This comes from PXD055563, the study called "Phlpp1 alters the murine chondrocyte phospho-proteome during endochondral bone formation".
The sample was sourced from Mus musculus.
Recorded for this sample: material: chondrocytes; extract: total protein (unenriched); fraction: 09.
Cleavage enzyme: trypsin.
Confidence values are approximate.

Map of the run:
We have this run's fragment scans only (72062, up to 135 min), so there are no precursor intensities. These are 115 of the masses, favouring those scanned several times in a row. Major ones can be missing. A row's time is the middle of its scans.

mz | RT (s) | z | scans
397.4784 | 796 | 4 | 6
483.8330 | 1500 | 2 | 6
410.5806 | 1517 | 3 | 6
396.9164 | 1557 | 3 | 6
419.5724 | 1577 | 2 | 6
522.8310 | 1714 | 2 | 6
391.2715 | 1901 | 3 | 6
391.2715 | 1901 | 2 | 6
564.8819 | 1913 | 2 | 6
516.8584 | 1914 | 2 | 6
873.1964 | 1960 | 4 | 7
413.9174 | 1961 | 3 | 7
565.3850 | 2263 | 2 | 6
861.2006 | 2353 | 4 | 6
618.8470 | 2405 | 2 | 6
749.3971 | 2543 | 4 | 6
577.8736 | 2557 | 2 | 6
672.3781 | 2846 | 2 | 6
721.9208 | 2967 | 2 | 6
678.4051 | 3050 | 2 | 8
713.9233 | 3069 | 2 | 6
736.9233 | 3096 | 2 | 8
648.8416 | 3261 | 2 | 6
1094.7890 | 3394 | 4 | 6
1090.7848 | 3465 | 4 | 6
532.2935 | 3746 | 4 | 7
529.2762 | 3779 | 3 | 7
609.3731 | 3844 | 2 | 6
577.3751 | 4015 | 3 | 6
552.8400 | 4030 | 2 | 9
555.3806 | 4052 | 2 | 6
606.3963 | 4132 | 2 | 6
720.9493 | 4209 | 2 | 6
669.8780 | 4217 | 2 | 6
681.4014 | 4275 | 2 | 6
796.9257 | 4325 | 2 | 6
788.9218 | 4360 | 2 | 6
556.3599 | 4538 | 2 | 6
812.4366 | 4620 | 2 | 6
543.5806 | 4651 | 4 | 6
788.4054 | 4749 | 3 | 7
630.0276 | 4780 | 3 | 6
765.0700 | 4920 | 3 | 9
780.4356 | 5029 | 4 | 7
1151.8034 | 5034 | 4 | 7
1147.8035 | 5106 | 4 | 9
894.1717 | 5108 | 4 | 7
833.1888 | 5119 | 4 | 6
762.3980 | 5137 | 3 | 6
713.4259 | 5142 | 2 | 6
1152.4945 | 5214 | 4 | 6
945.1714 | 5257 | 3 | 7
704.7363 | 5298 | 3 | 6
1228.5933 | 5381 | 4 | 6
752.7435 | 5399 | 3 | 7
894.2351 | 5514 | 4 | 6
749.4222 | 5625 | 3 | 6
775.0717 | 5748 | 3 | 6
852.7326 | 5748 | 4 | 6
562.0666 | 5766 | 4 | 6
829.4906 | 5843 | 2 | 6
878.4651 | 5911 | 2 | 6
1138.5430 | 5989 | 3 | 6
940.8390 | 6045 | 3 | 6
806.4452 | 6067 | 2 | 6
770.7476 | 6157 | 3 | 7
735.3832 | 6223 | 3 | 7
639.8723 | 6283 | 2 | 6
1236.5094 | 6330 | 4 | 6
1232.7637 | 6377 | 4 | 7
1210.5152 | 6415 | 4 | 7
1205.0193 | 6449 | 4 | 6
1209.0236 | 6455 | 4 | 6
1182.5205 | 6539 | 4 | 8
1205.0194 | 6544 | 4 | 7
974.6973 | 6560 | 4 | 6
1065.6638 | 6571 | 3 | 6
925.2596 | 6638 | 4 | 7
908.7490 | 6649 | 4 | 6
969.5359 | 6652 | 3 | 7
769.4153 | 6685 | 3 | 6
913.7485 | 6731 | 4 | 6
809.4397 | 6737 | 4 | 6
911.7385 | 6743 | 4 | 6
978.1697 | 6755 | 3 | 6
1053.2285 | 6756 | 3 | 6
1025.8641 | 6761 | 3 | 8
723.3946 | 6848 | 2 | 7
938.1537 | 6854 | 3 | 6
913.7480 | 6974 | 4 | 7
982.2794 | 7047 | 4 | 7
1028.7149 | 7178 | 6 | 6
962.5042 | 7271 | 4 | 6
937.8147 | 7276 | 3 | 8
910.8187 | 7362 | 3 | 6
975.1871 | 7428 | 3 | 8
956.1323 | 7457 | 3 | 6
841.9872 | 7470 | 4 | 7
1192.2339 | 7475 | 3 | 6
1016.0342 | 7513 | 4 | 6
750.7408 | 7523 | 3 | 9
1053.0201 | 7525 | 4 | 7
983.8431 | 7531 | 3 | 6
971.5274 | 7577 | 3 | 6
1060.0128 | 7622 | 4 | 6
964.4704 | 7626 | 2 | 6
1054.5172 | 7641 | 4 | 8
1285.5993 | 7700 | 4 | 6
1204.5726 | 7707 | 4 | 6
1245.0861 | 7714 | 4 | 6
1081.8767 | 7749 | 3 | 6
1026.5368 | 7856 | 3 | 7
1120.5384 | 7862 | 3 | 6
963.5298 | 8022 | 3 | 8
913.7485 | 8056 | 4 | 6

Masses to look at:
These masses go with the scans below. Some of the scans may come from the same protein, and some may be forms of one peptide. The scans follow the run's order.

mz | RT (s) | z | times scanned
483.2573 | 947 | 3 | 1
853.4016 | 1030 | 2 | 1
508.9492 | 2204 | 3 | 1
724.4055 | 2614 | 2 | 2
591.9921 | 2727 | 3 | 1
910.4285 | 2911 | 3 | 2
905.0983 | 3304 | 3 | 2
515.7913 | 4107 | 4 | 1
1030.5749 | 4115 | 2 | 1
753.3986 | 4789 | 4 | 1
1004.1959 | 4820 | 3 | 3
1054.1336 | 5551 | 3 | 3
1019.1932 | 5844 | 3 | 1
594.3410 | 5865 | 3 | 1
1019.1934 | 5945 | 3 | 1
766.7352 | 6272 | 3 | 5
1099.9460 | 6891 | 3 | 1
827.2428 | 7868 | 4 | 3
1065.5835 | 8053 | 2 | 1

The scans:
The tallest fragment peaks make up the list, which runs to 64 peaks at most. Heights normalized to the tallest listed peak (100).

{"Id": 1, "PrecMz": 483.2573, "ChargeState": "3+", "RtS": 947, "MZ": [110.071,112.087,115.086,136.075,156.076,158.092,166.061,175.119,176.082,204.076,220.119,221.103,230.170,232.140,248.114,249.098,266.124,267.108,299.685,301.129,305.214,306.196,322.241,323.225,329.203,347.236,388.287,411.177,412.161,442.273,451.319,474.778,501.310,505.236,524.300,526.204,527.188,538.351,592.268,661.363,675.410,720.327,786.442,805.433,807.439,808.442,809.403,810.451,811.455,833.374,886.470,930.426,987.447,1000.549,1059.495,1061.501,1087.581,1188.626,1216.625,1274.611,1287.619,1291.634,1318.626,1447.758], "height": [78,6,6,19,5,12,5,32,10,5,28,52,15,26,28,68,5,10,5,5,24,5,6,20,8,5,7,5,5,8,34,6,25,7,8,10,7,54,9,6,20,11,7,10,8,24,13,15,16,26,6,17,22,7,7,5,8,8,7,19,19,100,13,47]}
Sequence: [+304.2071]-RGPP[+15.9949]GASGSEGR (0.75)
Annotated peaks:
ion	m/z
immonium R-NH3	112.087
y1-NH3	158.092
y1	175.119
y2	232.140
b3-NH3++	299.685
whole tag	305.214
b2-NH3	501.310
y5	505.236
y6	592.268
y8	720.327
y9	833.374
y10	930.426
y11	987.447
b8	1000.549
b9	1087.581
a10	1188.626
b10	1216.625
prec	1447.758

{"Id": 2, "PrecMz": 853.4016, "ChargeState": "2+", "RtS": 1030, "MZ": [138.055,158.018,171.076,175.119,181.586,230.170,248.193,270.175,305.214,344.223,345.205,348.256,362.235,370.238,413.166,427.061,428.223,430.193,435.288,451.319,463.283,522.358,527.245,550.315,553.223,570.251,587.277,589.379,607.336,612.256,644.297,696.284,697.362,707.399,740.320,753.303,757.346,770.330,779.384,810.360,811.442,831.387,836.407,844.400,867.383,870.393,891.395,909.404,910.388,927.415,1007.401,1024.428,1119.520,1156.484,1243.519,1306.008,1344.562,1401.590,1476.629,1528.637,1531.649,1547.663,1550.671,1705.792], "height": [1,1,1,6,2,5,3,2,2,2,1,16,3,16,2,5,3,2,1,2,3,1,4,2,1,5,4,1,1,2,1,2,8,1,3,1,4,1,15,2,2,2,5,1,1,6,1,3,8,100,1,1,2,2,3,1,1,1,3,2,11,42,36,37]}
Sequence: [+304.2071]-GTSGGDGP[+15.9949]P[+15.9949]GP[+15.9949]P[+15.9949]GER (0.75)
Annotated peaks:
ion	m/z
int(GP[+15.9949])	171.076
y1	175.119
whole tag	305.214
b1	362.235
int(P[+15.9949]P[+15.9949]GE)	413.166
a2	435.288
b2	463.283
b3	550.315
y5-NH3	570.251
y5	587.277
b4	607.336
y6	644.297
y7-NH3	740.320
y7	757.346
b6	779.384
b7	836.407
prec-H2O++	844.400
y8	870.393
y9-H2O	909.404
y9-NH3	910.388
y9	927.415
y10-H2O	1024.428
b10	1119.520
y12	1156.484
y13	1243.519
y14	1344.562
prec	1705.792

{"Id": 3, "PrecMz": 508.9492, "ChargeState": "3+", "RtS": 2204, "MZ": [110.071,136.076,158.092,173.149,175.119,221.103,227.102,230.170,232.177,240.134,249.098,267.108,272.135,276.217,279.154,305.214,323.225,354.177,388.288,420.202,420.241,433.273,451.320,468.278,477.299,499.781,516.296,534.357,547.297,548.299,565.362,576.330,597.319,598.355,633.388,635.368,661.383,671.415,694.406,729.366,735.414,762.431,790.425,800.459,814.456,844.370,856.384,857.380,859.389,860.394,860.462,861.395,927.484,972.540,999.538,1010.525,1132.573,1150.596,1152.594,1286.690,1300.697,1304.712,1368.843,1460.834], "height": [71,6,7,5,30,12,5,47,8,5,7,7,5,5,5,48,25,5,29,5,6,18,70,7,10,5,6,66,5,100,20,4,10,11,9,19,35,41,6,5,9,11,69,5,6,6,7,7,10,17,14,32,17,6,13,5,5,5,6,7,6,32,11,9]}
Sequence: [+304.2071]-QDIEHM[+15.9949]K[+304.2071] (0.99)
Annotated peaks:
ion	m/z
immonium H	110.071
whole tag	305.214
b1	433.273
y1	451.320
y2-CH4SO	534.357
b2	548.299
y2	598.355
a3	633.388
b3	661.383
y3-CH4SO	671.415
y3	735.414
a4	762.431
b4	790.425
y4-CH4SO	800.459
b5	927.484
b6-CH4SO	1010.525

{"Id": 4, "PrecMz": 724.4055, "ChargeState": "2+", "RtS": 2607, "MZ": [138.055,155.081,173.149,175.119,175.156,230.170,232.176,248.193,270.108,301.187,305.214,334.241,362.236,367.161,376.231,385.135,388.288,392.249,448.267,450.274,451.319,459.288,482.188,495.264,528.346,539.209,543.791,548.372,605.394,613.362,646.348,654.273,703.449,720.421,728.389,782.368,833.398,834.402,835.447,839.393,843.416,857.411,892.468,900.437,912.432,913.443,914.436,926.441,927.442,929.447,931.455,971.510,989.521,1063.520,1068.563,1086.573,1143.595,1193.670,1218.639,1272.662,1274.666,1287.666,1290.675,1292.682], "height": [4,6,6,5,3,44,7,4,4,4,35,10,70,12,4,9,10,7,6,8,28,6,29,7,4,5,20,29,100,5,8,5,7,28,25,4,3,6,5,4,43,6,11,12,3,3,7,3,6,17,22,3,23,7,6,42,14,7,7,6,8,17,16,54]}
Sequence: [+304.2071]-GPPGDDGPK[+304.2071] (0.99)
Annotated peaks:
ion	m/z
int(PG)	155.081
int(PGD)	270.108
whole tag	305.214
a1	334.241
b1	362.236
int(PPGD)	367.161
int(PGDD)	385.135
y1	451.319
b2	459.288
int(PPGDD)	482.188
y7++	495.264
a3	528.346
int(PPGDDG)	539.209
y8++	543.791
y2	548.372
y3	605.394
b4	613.362
y4	720.421
b5	728.389
y5	835.447
b6	843.416
y6	892.468
b7	900.437
y7-H2O	971.510
y7	989.521
y8-H2O	1068.563
y8	1086.573

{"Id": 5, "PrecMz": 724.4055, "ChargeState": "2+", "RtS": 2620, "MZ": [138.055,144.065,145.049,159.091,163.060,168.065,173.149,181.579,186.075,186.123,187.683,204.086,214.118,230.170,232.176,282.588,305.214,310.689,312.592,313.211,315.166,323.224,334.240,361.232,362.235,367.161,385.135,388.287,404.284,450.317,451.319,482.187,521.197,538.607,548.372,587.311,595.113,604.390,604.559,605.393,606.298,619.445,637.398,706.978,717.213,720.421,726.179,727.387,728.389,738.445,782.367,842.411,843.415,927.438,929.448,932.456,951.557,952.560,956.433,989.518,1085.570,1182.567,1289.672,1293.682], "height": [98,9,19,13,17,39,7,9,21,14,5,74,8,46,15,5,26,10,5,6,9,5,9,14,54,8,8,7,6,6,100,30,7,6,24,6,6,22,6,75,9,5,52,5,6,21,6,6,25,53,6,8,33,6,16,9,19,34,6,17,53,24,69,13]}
Same precursor as scan 4 and at about the same time. The peaks in common include scan 4's b1, b5, b6, y1, y2, y3, y4 and y7.
Sequence: [+304.2071]-GPPGDDGPK[+304.2071] (0.99)
Annotated peaks:
ion	m/z
whole tag	305.214
a1	334.240
b1	362.235
int(PPGD)	367.161
int(PGDD)	385.135
y1	451.319
int(PPGDD)	482.187
y2	548.372
y3	605.393
y4	720.421
b5	728.389
b6	843.415
y7	989.518

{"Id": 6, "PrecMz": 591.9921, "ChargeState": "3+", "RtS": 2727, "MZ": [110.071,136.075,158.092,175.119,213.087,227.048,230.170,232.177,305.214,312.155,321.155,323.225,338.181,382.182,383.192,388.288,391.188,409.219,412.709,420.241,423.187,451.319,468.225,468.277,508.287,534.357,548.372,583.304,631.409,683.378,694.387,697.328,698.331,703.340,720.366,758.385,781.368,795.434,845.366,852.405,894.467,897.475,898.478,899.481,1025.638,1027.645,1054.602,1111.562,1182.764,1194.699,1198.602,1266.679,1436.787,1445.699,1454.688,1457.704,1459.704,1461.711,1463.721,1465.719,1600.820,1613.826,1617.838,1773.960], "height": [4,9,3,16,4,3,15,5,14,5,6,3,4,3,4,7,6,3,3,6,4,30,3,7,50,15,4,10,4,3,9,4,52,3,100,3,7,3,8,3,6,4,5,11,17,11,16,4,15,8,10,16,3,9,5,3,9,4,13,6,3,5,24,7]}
Sequence: [+304.2071]-N[+0.9840]SK[+304.2071]DPDVAYR (0.99)
Annotated peaks:
ion	m/z
immonium Y	136.075
y1-NH3	158.092
y1	175.119
whole tag	305.214
int(PDV)	312.155
y2-NH3	321.155
y2	338.181
int(PDVA)	383.192
y3	409.219
b1	420.241
y4	508.287
b7++	683.378
y6-NH3	703.340
y6	720.366
b4	1054.602
b6	1266.679
b8	1436.787
prec	1773.960

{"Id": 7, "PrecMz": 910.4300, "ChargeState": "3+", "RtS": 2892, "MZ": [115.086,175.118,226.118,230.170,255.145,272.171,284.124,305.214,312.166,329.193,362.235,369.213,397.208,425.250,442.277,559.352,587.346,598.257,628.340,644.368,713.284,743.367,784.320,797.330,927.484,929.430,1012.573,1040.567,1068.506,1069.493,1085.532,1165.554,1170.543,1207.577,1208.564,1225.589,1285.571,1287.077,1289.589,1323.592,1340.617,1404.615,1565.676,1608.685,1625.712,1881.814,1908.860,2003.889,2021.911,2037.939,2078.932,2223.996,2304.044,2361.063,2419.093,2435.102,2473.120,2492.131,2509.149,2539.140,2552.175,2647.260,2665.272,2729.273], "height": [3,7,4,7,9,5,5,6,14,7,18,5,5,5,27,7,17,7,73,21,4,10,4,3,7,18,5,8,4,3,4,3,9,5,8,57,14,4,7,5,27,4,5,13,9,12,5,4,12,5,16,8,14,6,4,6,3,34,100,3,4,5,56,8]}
Sequence: [+304.2071]-GPQGP[+15.9949]P[+15.9949]GLP[+15.9949]GDDGM[+15.9949]RGEDGEIGPR (0.75)
Annotated peaks:
ion	m/z
y1	175.118
y2-NH3	255.145
y2	272.171
int(GP[+15.9949]P[+15.9949])	284.124
whole tag	305.214
y3-NH3	312.166
y3	329.193
b1	362.235
int(P[+15.9949]P[+15.9949]GL)	397.208
y4-NH3	425.250
y4	442.277
a3	559.352
b3	587.346
y6	628.340
b4	644.368
y7	743.367
b7	927.484
y9	929.430
a8	1012.573
b8	1040.567
y10-NH3	1068.506
y10	1085.532
y12-CH4SO	1225.589
y12	1289.589
y13-CH4SO	1340.617
y13	1404.615
y16-CH4SO	1625.712
y19-CH4SO	1908.860
y20-CH4SO	2021.911
b18-CH4SO	2037.939
y21-CH4SO	2078.932
b20-CH4SO	2223.996
y23-CH4SO	2304.044
prec	2729.273

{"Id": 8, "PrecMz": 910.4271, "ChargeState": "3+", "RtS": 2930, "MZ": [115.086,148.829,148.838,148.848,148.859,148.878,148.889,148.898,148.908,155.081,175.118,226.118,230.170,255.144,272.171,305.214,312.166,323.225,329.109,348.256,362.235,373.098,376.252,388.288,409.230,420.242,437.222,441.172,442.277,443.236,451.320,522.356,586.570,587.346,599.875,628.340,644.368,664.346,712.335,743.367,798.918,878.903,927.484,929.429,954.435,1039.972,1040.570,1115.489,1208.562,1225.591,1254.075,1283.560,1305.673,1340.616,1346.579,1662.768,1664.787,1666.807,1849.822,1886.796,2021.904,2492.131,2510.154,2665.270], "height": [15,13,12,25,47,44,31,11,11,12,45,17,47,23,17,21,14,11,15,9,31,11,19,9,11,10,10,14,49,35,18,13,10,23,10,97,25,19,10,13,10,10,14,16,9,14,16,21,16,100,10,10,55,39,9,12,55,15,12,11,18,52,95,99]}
Sequence: [+304.2071]-GPQGP[+15.9949]P[+15.9949]GLP[+15.9949]GDDGM[+15.9949]RGEDGEIGPR (0.40)
Annotated peaks:
ion	m/z
y1	175.118
y2-NH3	255.144
y2	272.171
whole tag	305.214
y3-NH3	312.166
b1	362.235
y4	442.277
b3	587.346
y6	628.340
b4	644.368
y7	743.367
b7	927.484
y9	929.429
b8	1040.570
y12-CH4SO	1225.591
y13-CH4SO	1340.616
y20-CH4SO	2021.904

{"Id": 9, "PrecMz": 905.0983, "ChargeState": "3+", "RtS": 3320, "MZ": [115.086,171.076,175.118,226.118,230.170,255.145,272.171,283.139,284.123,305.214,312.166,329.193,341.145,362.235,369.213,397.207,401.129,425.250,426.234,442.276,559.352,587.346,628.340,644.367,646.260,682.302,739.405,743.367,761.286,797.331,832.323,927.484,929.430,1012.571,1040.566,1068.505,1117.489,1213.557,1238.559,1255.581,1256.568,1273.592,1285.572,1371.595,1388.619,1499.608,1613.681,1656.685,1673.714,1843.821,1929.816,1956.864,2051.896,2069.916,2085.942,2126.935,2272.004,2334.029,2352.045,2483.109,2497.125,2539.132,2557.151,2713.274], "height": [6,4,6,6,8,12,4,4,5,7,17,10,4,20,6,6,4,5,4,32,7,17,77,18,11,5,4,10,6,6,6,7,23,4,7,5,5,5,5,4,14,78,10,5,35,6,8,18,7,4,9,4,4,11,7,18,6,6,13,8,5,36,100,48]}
Sequence: [+304.2071]-GPQGP[+15.9949]P[+15.9949]GLP[+15.9949]GDDGMRGEDGEIGPR (0.75)
Annotated peaks:
ion	m/z
int(GP[+15.9949])	171.076
y1	175.118
int(PQ)	226.118
y2-NH3	255.145
y2	272.171
int(PQG)	283.139
int(GP[+15.9949]P[+15.9949])	284.123
whole tag	305.214
y3-NH3	312.166
y3	329.193
int(GP[+15.9949]P[+15.9949]G)	341.145
b1	362.235
int(P[+15.9949]P[+15.9949]GL)	397.207
int(P[+15.9949]GDD)	401.129
y4-NH3	425.250
y4	442.276
a3	559.352
b3	587.346
y6	628.340
b4	644.367
b5-H2O	739.405
y7	743.367
b7	927.484
y9	929.430
a8	1012.571
b8	1040.566
y10-NH3	1068.505
y12-H2O	1255.581
y12-NH3	1256.568
y12	1273.592
y13-NH3	1371.595
y13	1388.619
y16-NH3	1656.685
y16	1673.714
y18	1843.821
y19	1956.864
y20-H2O	2051.896
y20	2069.916
b18	2085.942
y21	2126.935
b20	2272.004
y23-H2O	2334.029
y23	2352.045
prec	2713.274

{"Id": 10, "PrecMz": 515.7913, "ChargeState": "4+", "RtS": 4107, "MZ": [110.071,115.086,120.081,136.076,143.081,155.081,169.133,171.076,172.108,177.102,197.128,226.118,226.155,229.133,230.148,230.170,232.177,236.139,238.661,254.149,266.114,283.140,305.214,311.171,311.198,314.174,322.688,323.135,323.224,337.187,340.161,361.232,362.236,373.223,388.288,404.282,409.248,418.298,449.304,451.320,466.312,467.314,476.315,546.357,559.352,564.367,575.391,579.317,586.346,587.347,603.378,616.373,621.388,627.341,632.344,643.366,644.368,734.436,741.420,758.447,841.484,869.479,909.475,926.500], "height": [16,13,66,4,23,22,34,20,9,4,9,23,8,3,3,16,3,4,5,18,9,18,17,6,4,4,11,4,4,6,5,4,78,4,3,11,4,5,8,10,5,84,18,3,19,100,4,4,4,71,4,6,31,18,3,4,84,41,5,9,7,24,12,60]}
Sequence: [+304.2071]-GPQGPQGPVGFP[+15.9949]GP[+15.9949]K[+304.2071] (0.90)
Annotated peaks:
ion	m/z
immonium F	120.081
int(P[+15.9949]G-CO)	143.081
int(GP)	155.081
int(PV-CO)	169.133
int(P[+15.9949]G)	171.076
int(PV)	197.128
int(PQ)	226.118
int(GPV)	254.149
int(PQG)	283.140
whole tag	305.214
int(GPVG)	311.171
y3++	311.198
int(GPQG)	340.161
b1	362.236
y1	451.320
y2-H2O	546.357
a3	559.352
y2	564.367
b3	587.347
y3-H2O	603.378
a4	616.373
y3	621.388
b4-NH3	627.341
b4	644.368
y4	734.436
b5	741.420
a6	841.484
b6	869.479
b7-NH3	909.475
b7	926.500

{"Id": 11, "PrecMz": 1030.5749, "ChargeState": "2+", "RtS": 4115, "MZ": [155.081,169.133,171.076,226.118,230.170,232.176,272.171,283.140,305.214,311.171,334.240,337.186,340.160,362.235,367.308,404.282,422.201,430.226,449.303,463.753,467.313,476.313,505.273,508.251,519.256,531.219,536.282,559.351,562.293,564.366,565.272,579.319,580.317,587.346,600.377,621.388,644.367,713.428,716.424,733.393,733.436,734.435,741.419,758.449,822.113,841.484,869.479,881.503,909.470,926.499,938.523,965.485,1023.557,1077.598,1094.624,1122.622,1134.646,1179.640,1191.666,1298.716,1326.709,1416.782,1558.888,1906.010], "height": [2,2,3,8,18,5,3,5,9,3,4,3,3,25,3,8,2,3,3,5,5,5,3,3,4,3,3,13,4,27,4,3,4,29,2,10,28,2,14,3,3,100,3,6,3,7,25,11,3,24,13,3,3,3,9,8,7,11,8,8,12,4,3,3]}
The same neutral mass as scan 10, at another charge and at about the same time. The peaks in common include scan 10's b3, b4, b5, b6, b7, y2, y3 and y4.
Sequence: [+304.2071]-GPQGPQGPVGFP[+15.9949]GP[+15.9949]K[+304.2071] (0.90)
Annotated peaks:
ion	m/z
int(GP)	155.081
int(P[+15.9949]G)	171.076
int(PQ)	226.118
int(PQG)	283.140
whole tag	305.214
int(GPVG)	311.171
a1	334.240
int(GPQG)	340.160
b1	362.235
int(PQGPQ)	508.251
int(PQGPVG)	536.282
a3	559.351
y2	564.366
int(PQGPQG)	565.272
b3	587.346
y3	621.388
b4	644.367
a5	713.428
y4-H2O	716.424
y4	734.435
b5	741.419
a6	841.484
b6	869.479
y5	881.503
b7-NH3	909.470
b7	926.499
y6	938.523
b8	1023.557
a9	1094.624
b9	1122.622
y8	1134.646
b10	1179.640
y9	1191.666
a11	1298.716
b11	1326.709
y11	1416.782

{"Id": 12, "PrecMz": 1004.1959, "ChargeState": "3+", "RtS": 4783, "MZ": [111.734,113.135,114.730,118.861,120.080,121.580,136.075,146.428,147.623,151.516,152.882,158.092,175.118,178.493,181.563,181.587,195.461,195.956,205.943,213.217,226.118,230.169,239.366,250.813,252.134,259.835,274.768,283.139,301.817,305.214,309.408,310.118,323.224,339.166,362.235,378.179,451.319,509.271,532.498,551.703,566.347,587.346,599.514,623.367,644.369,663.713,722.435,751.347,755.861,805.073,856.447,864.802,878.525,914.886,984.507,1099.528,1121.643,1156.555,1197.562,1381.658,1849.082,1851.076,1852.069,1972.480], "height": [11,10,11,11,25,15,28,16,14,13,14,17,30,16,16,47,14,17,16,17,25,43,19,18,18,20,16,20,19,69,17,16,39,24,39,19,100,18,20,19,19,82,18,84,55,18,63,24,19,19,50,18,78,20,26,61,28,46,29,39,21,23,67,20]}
Sequence: [+304.2071]-GPQGPN[+0.9840]GADGPQGPPGSIGSVGVVGDK[+304.2071] (0.98)
Annotated peaks:
ion	m/z
int(PQ)	226.118
int(GPP)	252.134
int(PQG)	283.139
whole tag	305.214
int(PPGS)	339.166
b1	362.235
y1	451.319
int(PPGSIG)	509.271
y2	566.347
b3	587.346
y3	623.367
b4	644.369
y4	722.435
b6	856.447
y6	878.525
b8	984.507
b9	1099.528
y9	1121.643
b10	1156.555
b12	1381.658

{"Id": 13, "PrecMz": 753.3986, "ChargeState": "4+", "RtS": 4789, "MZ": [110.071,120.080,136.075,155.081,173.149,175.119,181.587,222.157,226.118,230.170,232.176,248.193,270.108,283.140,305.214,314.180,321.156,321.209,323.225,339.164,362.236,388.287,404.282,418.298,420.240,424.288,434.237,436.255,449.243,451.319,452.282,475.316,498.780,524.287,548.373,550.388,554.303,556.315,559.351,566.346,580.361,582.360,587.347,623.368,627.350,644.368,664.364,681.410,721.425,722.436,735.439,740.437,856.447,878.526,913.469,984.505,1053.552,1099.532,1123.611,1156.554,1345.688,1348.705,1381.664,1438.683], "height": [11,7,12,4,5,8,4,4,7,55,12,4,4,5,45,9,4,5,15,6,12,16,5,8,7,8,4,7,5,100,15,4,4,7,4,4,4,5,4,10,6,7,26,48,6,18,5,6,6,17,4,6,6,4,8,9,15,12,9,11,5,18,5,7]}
Same neutral mass as scan 12, in a different charge state and at about the same time. Shared peaks include scan 12's b9, b10, b12, y1, y2, y3, y4 and y6.
Sequence: [+304.2071]-GPQGPN[+0.9840]GADGPQGPPGSIGSVGVVGDK[+304.2071] (0.98)
Annotated peaks:
ion	m/z
int(GP)	155.081
int(PQ)	226.118
int(GPN[+0.9840])	270.108
int(PQG)	283.140
whole tag	305.214
int(PPGS)	339.164
b1	362.236
y1	451.319
a3	559.351
y2	566.346
b3	587.347
y3	623.368
b4	644.368
y4	722.436
b6	856.447
y6	878.526
b7	913.469
b8	984.505
b9	1099.532
b10	1156.554
b12	1381.664
b13	1438.683

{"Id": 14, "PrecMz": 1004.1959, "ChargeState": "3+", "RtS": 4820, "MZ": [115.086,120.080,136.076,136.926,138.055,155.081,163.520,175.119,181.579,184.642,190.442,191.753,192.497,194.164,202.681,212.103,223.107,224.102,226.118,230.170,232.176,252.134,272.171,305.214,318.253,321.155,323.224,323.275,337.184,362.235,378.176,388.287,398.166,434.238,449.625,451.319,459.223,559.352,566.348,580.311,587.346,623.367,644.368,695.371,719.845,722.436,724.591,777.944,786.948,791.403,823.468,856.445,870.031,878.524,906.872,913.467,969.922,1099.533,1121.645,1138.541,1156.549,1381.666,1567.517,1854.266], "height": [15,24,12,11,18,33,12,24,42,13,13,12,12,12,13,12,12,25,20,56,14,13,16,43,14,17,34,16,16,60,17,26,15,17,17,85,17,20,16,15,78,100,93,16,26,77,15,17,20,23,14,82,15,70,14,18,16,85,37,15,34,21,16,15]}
Same precursor as scan 12. The peaks in common include scan 12's b10, b12, y1, y2, y3, y4, y6 and y9.
Sequence: [+304.2071]-GPQGPN[+0.9840]GADGPQGPPGSIGSVGVVGDK[+304.2071] (0.98)
Annotated peaks:
ion	m/z
int(GP)	155.081
int(PQ)	226.118
int(GPP)	252.134
whole tag	305.214
b1	362.235
int(QGPN[+0.9840])	398.166
y1	451.319
a3	559.352
y2	566.348
b3	587.346
y3	623.367
b4	644.368
y4	722.436
y14-H2O++	777.944
y14++	786.948
b6	856.445
y6	878.524
b7	913.467
b9	1099.533
y9	1121.645
b10-H2O	1138.541
b10	1156.549
b12	1381.666

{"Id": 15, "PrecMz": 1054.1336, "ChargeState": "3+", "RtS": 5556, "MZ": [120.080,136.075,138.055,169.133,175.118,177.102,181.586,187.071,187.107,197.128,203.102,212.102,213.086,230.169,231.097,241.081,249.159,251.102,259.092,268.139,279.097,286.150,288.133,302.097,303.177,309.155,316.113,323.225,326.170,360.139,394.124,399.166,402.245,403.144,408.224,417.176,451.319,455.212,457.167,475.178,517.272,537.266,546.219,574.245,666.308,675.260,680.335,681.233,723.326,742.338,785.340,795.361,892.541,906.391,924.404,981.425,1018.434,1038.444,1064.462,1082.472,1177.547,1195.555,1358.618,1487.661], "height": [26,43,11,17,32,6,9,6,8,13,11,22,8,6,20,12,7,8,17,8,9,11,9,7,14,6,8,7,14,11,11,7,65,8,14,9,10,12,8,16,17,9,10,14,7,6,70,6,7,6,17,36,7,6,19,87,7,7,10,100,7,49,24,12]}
Sequence: VSGSNEPNPVEEGFTEEYLTGEDYDVQR (0.99)
Annotated peaks:
ion	m/z
immonium F	120.080
immonium Y	136.075
int(PV-CO)	169.133
y1	175.118
int(EG)	187.071
b2	187.107
int(PV)	197.128
int(TE-CO)	203.102
int(PN)	212.102
int(TE-H2O)	213.086
int(TE)	231.097
int(EE-H2O)	241.081
int(DY-CO)	251.102
int(EE)	259.092
int(DY)	279.097
y2-NH3	286.150
int(GED)	302.097
y2	303.177
int(PNP)	309.155
int(EEG)	316.113
int(PVE)	326.170
int(TEE)	360.139
int(DYD)	394.124
y3	402.245
int(TGED)	403.144
int(PNPV)	408.224
int(PVEE)	455.212
y4	517.272
int(PNPVE)	537.266
b6	574.245
int(PNPVEE)	666.308
y5	680.335
b8	785.340
y6	795.361
y7-H2O	906.391
y7	924.404
y8	981.425
y9-H2O	1064.462
y9	1082.472
y10-H2O	1177.547
y10	1195.555
y11	1358.618
y12	1487.661

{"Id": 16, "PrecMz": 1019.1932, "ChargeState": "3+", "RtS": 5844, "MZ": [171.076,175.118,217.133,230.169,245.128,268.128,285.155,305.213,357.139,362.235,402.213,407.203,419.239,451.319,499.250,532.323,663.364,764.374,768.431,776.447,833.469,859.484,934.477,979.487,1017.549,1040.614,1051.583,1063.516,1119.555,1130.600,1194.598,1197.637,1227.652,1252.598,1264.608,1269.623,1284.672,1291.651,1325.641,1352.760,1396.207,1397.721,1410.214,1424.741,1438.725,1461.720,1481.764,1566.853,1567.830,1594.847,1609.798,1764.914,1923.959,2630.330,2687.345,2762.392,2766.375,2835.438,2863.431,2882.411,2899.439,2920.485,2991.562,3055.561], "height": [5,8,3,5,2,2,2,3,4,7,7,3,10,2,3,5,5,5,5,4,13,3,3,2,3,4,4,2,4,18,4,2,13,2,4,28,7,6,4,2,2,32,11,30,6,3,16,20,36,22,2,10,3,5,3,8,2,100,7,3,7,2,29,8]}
Sequence: [+304.2071]-GPP[+15.9949]GRP[+15.9949]GLP[+15.9949]GADGLP[+15.9949]GPP[+15.9949]GTM[+15.9949]LMLPFR (0.35)
Annotated peaks:
ion	m/z
y1	175.118
int(PP[+15.9949]G)	268.128
whole tag	305.213
int(P[+15.9949]GAD)	357.139
b1	362.235
y3-NH3	402.213
y3	419.239
y4	532.323
y5	663.364
b5-NH3	768.431
y6	776.447
y7-CH4SO	859.484
y9-CH4SO	1017.549
b8-NH3	1051.583
y10-CH4SO	1130.600
y10	1194.598
y11-CH4SO	1227.652
y12-CH4SO	1284.672
y11	1291.651
y13-CH4SO	1397.721
b12	1424.741
y13	1461.720
b13	1481.764
a14	1566.853
y15-CH4SO	1567.830
b14	1594.847
b16	1764.914
y19-CH4SO	1923.959
y26-CH4SO	2630.330
b26-H2O	2863.431
prec	3055.561

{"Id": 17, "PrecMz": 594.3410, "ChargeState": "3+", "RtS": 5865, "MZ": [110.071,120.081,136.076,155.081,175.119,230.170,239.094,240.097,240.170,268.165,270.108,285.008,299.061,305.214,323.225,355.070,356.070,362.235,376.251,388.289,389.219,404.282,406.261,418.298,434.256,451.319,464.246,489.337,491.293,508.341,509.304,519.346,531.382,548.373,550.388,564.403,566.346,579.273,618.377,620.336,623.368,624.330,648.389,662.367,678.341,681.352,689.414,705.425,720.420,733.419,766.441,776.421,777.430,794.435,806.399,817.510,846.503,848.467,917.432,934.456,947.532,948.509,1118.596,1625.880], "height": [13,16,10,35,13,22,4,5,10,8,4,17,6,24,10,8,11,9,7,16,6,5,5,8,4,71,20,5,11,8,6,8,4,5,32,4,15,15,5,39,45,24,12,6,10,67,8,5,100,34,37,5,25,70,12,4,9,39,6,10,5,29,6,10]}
Sequence: [+304.2071]-GFDGLPGLPGDK[+304.2071] (0.99)
Annotated peaks:
ion	m/z
immonium F	120.081
int(PG)	155.081
int(GLP)	268.165
int(PGD)	270.108
whole tag	305.214
b1	362.235
y1	451.319
b2-H2O	491.293
b2	509.304
y2	566.346
y3	623.368
b3	624.330
b4	681.352
y4	720.420
a5	766.441
b5-H2O	776.421
b5	794.435
b7	948.509

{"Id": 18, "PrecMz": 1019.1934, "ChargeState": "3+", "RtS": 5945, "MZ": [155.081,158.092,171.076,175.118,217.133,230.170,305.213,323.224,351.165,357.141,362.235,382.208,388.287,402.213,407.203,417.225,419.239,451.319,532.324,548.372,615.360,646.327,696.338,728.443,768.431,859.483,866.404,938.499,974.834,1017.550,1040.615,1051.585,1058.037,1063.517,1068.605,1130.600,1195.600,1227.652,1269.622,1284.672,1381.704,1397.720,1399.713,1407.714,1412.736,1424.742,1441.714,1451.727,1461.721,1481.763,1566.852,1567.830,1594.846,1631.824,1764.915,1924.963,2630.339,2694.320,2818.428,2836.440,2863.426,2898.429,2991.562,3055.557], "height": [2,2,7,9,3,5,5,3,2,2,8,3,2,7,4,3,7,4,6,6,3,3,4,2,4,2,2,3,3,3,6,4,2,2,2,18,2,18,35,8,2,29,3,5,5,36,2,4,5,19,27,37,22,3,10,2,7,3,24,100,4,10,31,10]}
Sequence: [+304.2071]-GPP[+15.9949]GRP[+15.9949]GLP[+15.9949]GADGLP[+15.9949]GP[+15.9949]P[+15.9949]GTMLMLPFR (0.35)
Annotated peaks:
ion	m/z
y1-NH3	158.092
y1	175.118
whole tag	305.213
int(P[+15.9949]GAD)	357.141
b1	362.235
y3-NH3	402.213
y3	419.239
y4	532.324
y11++	646.327
b5-NH3	768.431
b7-NH3	938.499
a8	1040.615
b8-NH3	1051.585
b8	1068.605
b12-NH3	1407.714
b12	1424.742
y13	1461.721
b13	1481.763
a14	1566.852
b14	1594.846
y15	1631.824
b16	1764.915
y26	2694.320
b26-H2O	2863.426
prec	3055.557

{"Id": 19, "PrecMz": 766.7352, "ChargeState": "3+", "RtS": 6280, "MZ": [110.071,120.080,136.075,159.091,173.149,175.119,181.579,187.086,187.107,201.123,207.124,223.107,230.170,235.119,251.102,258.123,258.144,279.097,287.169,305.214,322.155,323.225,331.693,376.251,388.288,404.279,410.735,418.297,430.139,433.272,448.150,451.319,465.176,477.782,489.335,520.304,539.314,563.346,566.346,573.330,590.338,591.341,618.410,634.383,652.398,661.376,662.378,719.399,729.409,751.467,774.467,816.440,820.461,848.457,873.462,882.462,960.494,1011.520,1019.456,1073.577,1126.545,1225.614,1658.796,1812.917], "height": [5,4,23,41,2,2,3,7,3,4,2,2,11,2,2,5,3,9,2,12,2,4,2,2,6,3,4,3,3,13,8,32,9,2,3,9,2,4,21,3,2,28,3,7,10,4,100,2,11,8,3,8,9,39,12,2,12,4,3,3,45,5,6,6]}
Sequence: [+304.2071]-QSAAWYDVLSGSYDK[+304.2071] (0.99)
Annotated peaks:
ion	m/z
immonium Y	136.075
immonium W	159.091
int(LS)	201.123
int(SY-CO)	223.107
int(SY)	251.102
int(AW)	258.123
int(LSG)	258.144
int(YD)	279.097
whole tag	305.214
b1	433.272
y1	451.319
int(WYD)	465.176
b2	520.304
a3	563.346
y2	566.346
b3-H2O	573.330
b3	591.341
a4	634.383
b4	662.378
y3	729.409
y4	816.440
a5	820.461
b5	848.457
y5	873.462
y6	960.494
b6	1011.520
y7	1073.577
b7	1126.545
b8	1225.614

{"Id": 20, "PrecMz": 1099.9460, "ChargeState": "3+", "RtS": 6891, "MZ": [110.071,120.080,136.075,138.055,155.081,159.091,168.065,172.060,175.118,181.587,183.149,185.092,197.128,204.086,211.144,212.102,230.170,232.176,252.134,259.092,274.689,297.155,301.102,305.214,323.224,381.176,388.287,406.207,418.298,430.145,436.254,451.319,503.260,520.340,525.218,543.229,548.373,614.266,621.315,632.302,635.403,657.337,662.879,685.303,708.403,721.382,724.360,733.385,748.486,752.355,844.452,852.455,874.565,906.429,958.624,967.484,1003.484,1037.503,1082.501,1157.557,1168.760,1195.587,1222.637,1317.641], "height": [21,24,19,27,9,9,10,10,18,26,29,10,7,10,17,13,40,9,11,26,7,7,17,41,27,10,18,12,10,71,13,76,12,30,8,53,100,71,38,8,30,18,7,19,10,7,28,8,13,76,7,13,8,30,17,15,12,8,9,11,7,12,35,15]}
Sequence: [+304.2071]-GDSGMPGPPGPPGPPGEVIQPLPILSPK[+304.2071] isolated at M+1 (0.90)
Annotated peaks:
ion	m/z
int(PGP)	252.134
y2++	274.689
whole tag	305.214
int(PPGE)	381.176
int(PGPPG)	406.207
int(QPLP)	436.254
y1	451.319
int(PGPPGP)	503.260
y2	548.373
b4	621.315
y3	635.403
a5	724.360
y4	748.486
b5	752.355
b7	906.429
y6	958.624
b8	1003.484
b10	1157.557
y8	1168.760

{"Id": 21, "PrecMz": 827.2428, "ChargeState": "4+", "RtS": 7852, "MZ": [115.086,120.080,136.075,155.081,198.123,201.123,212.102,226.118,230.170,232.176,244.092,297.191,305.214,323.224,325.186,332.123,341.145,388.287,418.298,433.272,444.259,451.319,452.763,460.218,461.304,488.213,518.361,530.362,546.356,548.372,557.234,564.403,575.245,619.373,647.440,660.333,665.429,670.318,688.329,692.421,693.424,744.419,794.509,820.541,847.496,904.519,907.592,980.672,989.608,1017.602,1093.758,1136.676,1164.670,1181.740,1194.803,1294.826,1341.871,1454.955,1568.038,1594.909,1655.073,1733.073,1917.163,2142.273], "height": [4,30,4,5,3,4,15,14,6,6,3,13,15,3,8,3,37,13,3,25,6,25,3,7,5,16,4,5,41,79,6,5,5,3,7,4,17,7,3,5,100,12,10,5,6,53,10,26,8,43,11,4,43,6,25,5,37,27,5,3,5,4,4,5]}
Sequence: [+304.2071]-QLFPGGIFPQDFSILFTIK[+304.2071]PK[+304.2071] (0.99)
Annotated peaks:
ion	m/z
immonium F	120.080
int(PG)	155.081
int(PQ-CO)	198.123
int(SI)	201.123
int(PGG)	212.102
int(PQ)	226.118
int(QD)	244.092
whole tag	305.214
int(PGGI)	325.186
int(PQD)	341.145
b1	433.272
y1	451.319
int(FPQD)	488.213
a2	518.361
y2-H2O	530.362
b2	546.356
y2	548.372
int(PQDFS)	575.245
int(TIK[+304.2071])	647.440
a3	665.429
int(PQDFSI)	688.329
b3	693.424
int(FTIK[+304.2071])	794.509
b5	847.496
b6	904.519
y3	980.672
a7	989.608
b7	1017.602
y4	1093.758
a8	1136.676
b8	1164.670
y5	1194.803
y6	1341.871
y7	1454.955
y8	1568.038
y9	1655.073
y11	1917.163
y13	2142.273

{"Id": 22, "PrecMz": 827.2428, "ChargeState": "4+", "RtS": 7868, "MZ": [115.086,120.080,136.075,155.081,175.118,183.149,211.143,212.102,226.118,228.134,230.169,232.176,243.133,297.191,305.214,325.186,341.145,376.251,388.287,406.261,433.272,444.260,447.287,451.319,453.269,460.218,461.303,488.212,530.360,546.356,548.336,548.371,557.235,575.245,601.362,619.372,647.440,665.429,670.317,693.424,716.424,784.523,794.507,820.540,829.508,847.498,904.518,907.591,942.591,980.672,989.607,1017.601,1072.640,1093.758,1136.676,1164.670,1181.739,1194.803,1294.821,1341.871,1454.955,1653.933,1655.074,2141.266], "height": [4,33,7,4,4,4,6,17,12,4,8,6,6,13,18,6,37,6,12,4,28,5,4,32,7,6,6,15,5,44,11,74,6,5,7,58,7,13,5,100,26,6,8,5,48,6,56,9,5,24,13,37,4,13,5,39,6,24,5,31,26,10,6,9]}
The same precursor as scan 21 and at about the same time. Shared peaks include that scan's y1, y2, y3, y4, y5, y6, y7 and y9.
Sequence: [+304.2071]-QLFPGGIFPQDFSILFTIK[+304.2071]PK[+304.2071] (0.99)
Annotated peaks:
ion	m/z
immonium F	120.080
int(PG)	155.081
int(PGG)	212.102
int(PQ)	226.118
int(GGI)	228.134
whole tag	305.214
int(PGGI)	325.186
int(PQD)	341.145
b1	433.272
y1	451.319
int(FPQD)	488.212
y2-H2O	530.360
b2	546.356
y2	548.371
int(PQDFS)	575.245
int(TIK[+304.2071])	647.440
a3	665.429
b3	693.424
y8++	784.523
int(FTIK[+304.2071])	794.507
b5	847.498
b6	904.518
y3	980.672
a7	989.607
b7	1017.601
y4	1093.758
a8	1136.676
b8	1164.670
y5	1194.803
y6	1341.871
y7	1454.955
y9	1655.074

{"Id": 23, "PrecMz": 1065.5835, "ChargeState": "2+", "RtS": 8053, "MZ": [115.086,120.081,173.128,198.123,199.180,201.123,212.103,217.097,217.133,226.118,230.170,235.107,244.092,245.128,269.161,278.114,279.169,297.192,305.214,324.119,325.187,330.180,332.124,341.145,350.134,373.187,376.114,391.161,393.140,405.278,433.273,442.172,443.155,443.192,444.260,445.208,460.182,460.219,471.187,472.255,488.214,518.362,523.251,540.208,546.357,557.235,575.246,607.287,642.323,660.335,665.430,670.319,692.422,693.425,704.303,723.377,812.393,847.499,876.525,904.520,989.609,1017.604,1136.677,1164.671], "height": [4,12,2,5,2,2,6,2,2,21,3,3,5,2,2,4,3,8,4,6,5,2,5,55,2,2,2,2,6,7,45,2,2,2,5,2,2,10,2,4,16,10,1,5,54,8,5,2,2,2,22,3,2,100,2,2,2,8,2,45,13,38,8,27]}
Against scan 21, the neutral mass is about 1175.79 Da lighter. Shared peaks include that scan's b1, b2, b3, b5, b6, b7 and b8. Moved by the same mass: that scan's y7 to 279.169 (y2 here).
Sequence: [+304.2071]-QLFPGGIFPQDFSILF (0.99)
Annotated peaks:
ion	m/z
immonium F	120.081
int(SI-CO)	173.128
int(PQ-CO)	198.123
int(SI)	201.123
int(PGG)	212.103
int(FS-H2O)	217.097
int(FP-CO)	217.133
int(PQ)	226.118
int(FS)	235.107
int(QD)	244.092
int(FP)	245.128
y2	279.169
whole tag	305.214
int(PGGI)	325.187
int(DFS-H2O)	332.124
int(PQD)	341.145
int(DFS)	350.134
int(FPQ)	373.187
int(QDF)	391.161
a1	405.278
b1	433.273
int(PGGIF)	472.255
int(FPQD)	488.214
a2	518.362
b2	546.357
int(PQDFS)	575.246
a3	665.430
b3	693.425
y6-H2O	723.377
b5	847.499
a6	876.525
b6	904.520
a7	989.609
b7	1017.604
a8	1136.677
b8	1164.671

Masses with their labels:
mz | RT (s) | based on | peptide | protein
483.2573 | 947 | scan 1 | [+304.2071]-RGPP[+15.9949]GASGSEGR (uncertain) | Col11a1, if the peptide is right
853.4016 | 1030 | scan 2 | [+304.2071]-GTSGGDGP[+15.9949]P[+15.9949]GP[+15.9949]P[+15.9949]GER (uncertain) | Col11a1, if the peptide is right
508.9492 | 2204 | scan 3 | [+304.2071]-QDIEHM[+15.9949]K[+304.2071] | Col11a1
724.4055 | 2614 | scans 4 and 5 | [+304.2071]-GPPGDDGPK[+304.2071] | Col11a1 (or a close relative)
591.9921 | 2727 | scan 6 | [+304.2071]-N[+0.9840]SK[+304.2071]DPDVAYR | Col11a1
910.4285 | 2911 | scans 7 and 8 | [+304.2071]-GPQGP[+15.9949]P[+15.9949]GLP[+15.9949]GDDGM[+15.9949]RGEDGEIGPR (uncertain) | Col11a1, if the peptide is right
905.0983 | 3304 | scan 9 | [+304.2071]-GPQGP[+15.9949]P[+15.9949]GLP[+15.9949]GDDGMRGEDGEIGPR (uncertain) | Col11a1, if the peptide is right
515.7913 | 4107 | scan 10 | [+304.2071]-GPQGPQGPVGFP[+15.9949]GP[+15.9949]K[+304.2071] | Col11a1
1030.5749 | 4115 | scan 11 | [+304.2071]-GPQGPQGPVGFP[+15.9949]GP[+15.9949]K[+304.2071] | Col11a1
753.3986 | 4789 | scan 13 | [+304.2071]-GPQGPN[+0.9840]GADGPQGPPGSIGSVGVVGDK[+304.2071] | Col11a1
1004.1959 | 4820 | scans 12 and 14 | [+304.2071]-GPQGPN[+0.9840]GADGPQGPPGSIGSVGVVGDK[+304.2071] | Col11a1
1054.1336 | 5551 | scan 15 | VSGSNEPNPVEEGFTEEYLTGEDYDVQR | Col11a1
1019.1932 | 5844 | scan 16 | [+304.2071]-GPP[+15.9949]GRP[+15.9949]GLP[+15.9949]GADGLP[+15.9949]GPP[+15.9949]GTM[+15.9949]LMLPFR (only a guess) | Col11a1 (or a close relative), if the peptide is right
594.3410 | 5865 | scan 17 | [+304.2071]-GFDGLPGLPGDK[+304.2071] | Col11a1
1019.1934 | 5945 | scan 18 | [+304.2071]-GPP[+15.9949]GRP[+15.9949]GLP[+15.9949]GADGLP[+15.9949]GP[+15.9949]P[+15.9949]GTMLMLPFR (only a guess) | Col11a1 (or a close relative), if the peptide is right
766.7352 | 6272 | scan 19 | [+304.2071]-QSAAWYDVLSGSYDK[+304.2071] | Col11a1
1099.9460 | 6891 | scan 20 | [+304.2071]-GDSGMPGPPGPPGPPGEVIQPLPILSPK[+304.2071] isolated at M+1 | Col11a1
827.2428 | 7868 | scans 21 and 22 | [+304.2071]-QLFPGGIFPQDFSILFTIK[+304.2071]PK[+304.2071] | Col11a1
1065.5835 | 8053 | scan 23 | [+304.2071]-QLFPGGIFPQDFSILF | Col11a1

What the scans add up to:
- Scans 3, 4, 5, 6, 10, 11, 12, 13, 14, 15, 17, 19, 20, 21, 22 and 23: 11 peptides of Collagen alpha-1(XI) chain (Col11a1, Q61245). These scans cover residues 65-74, 87-107, 323-350, 599-610, 917-931, 1226-1252, 1295-1303, 1523-1550, 1586-1592 and 1714-1728 of its 1804 residues. 1 of the peptides could also come from a close relative. Scans 1, 2, 7, 8, 9, 16 and 18 may belong here too.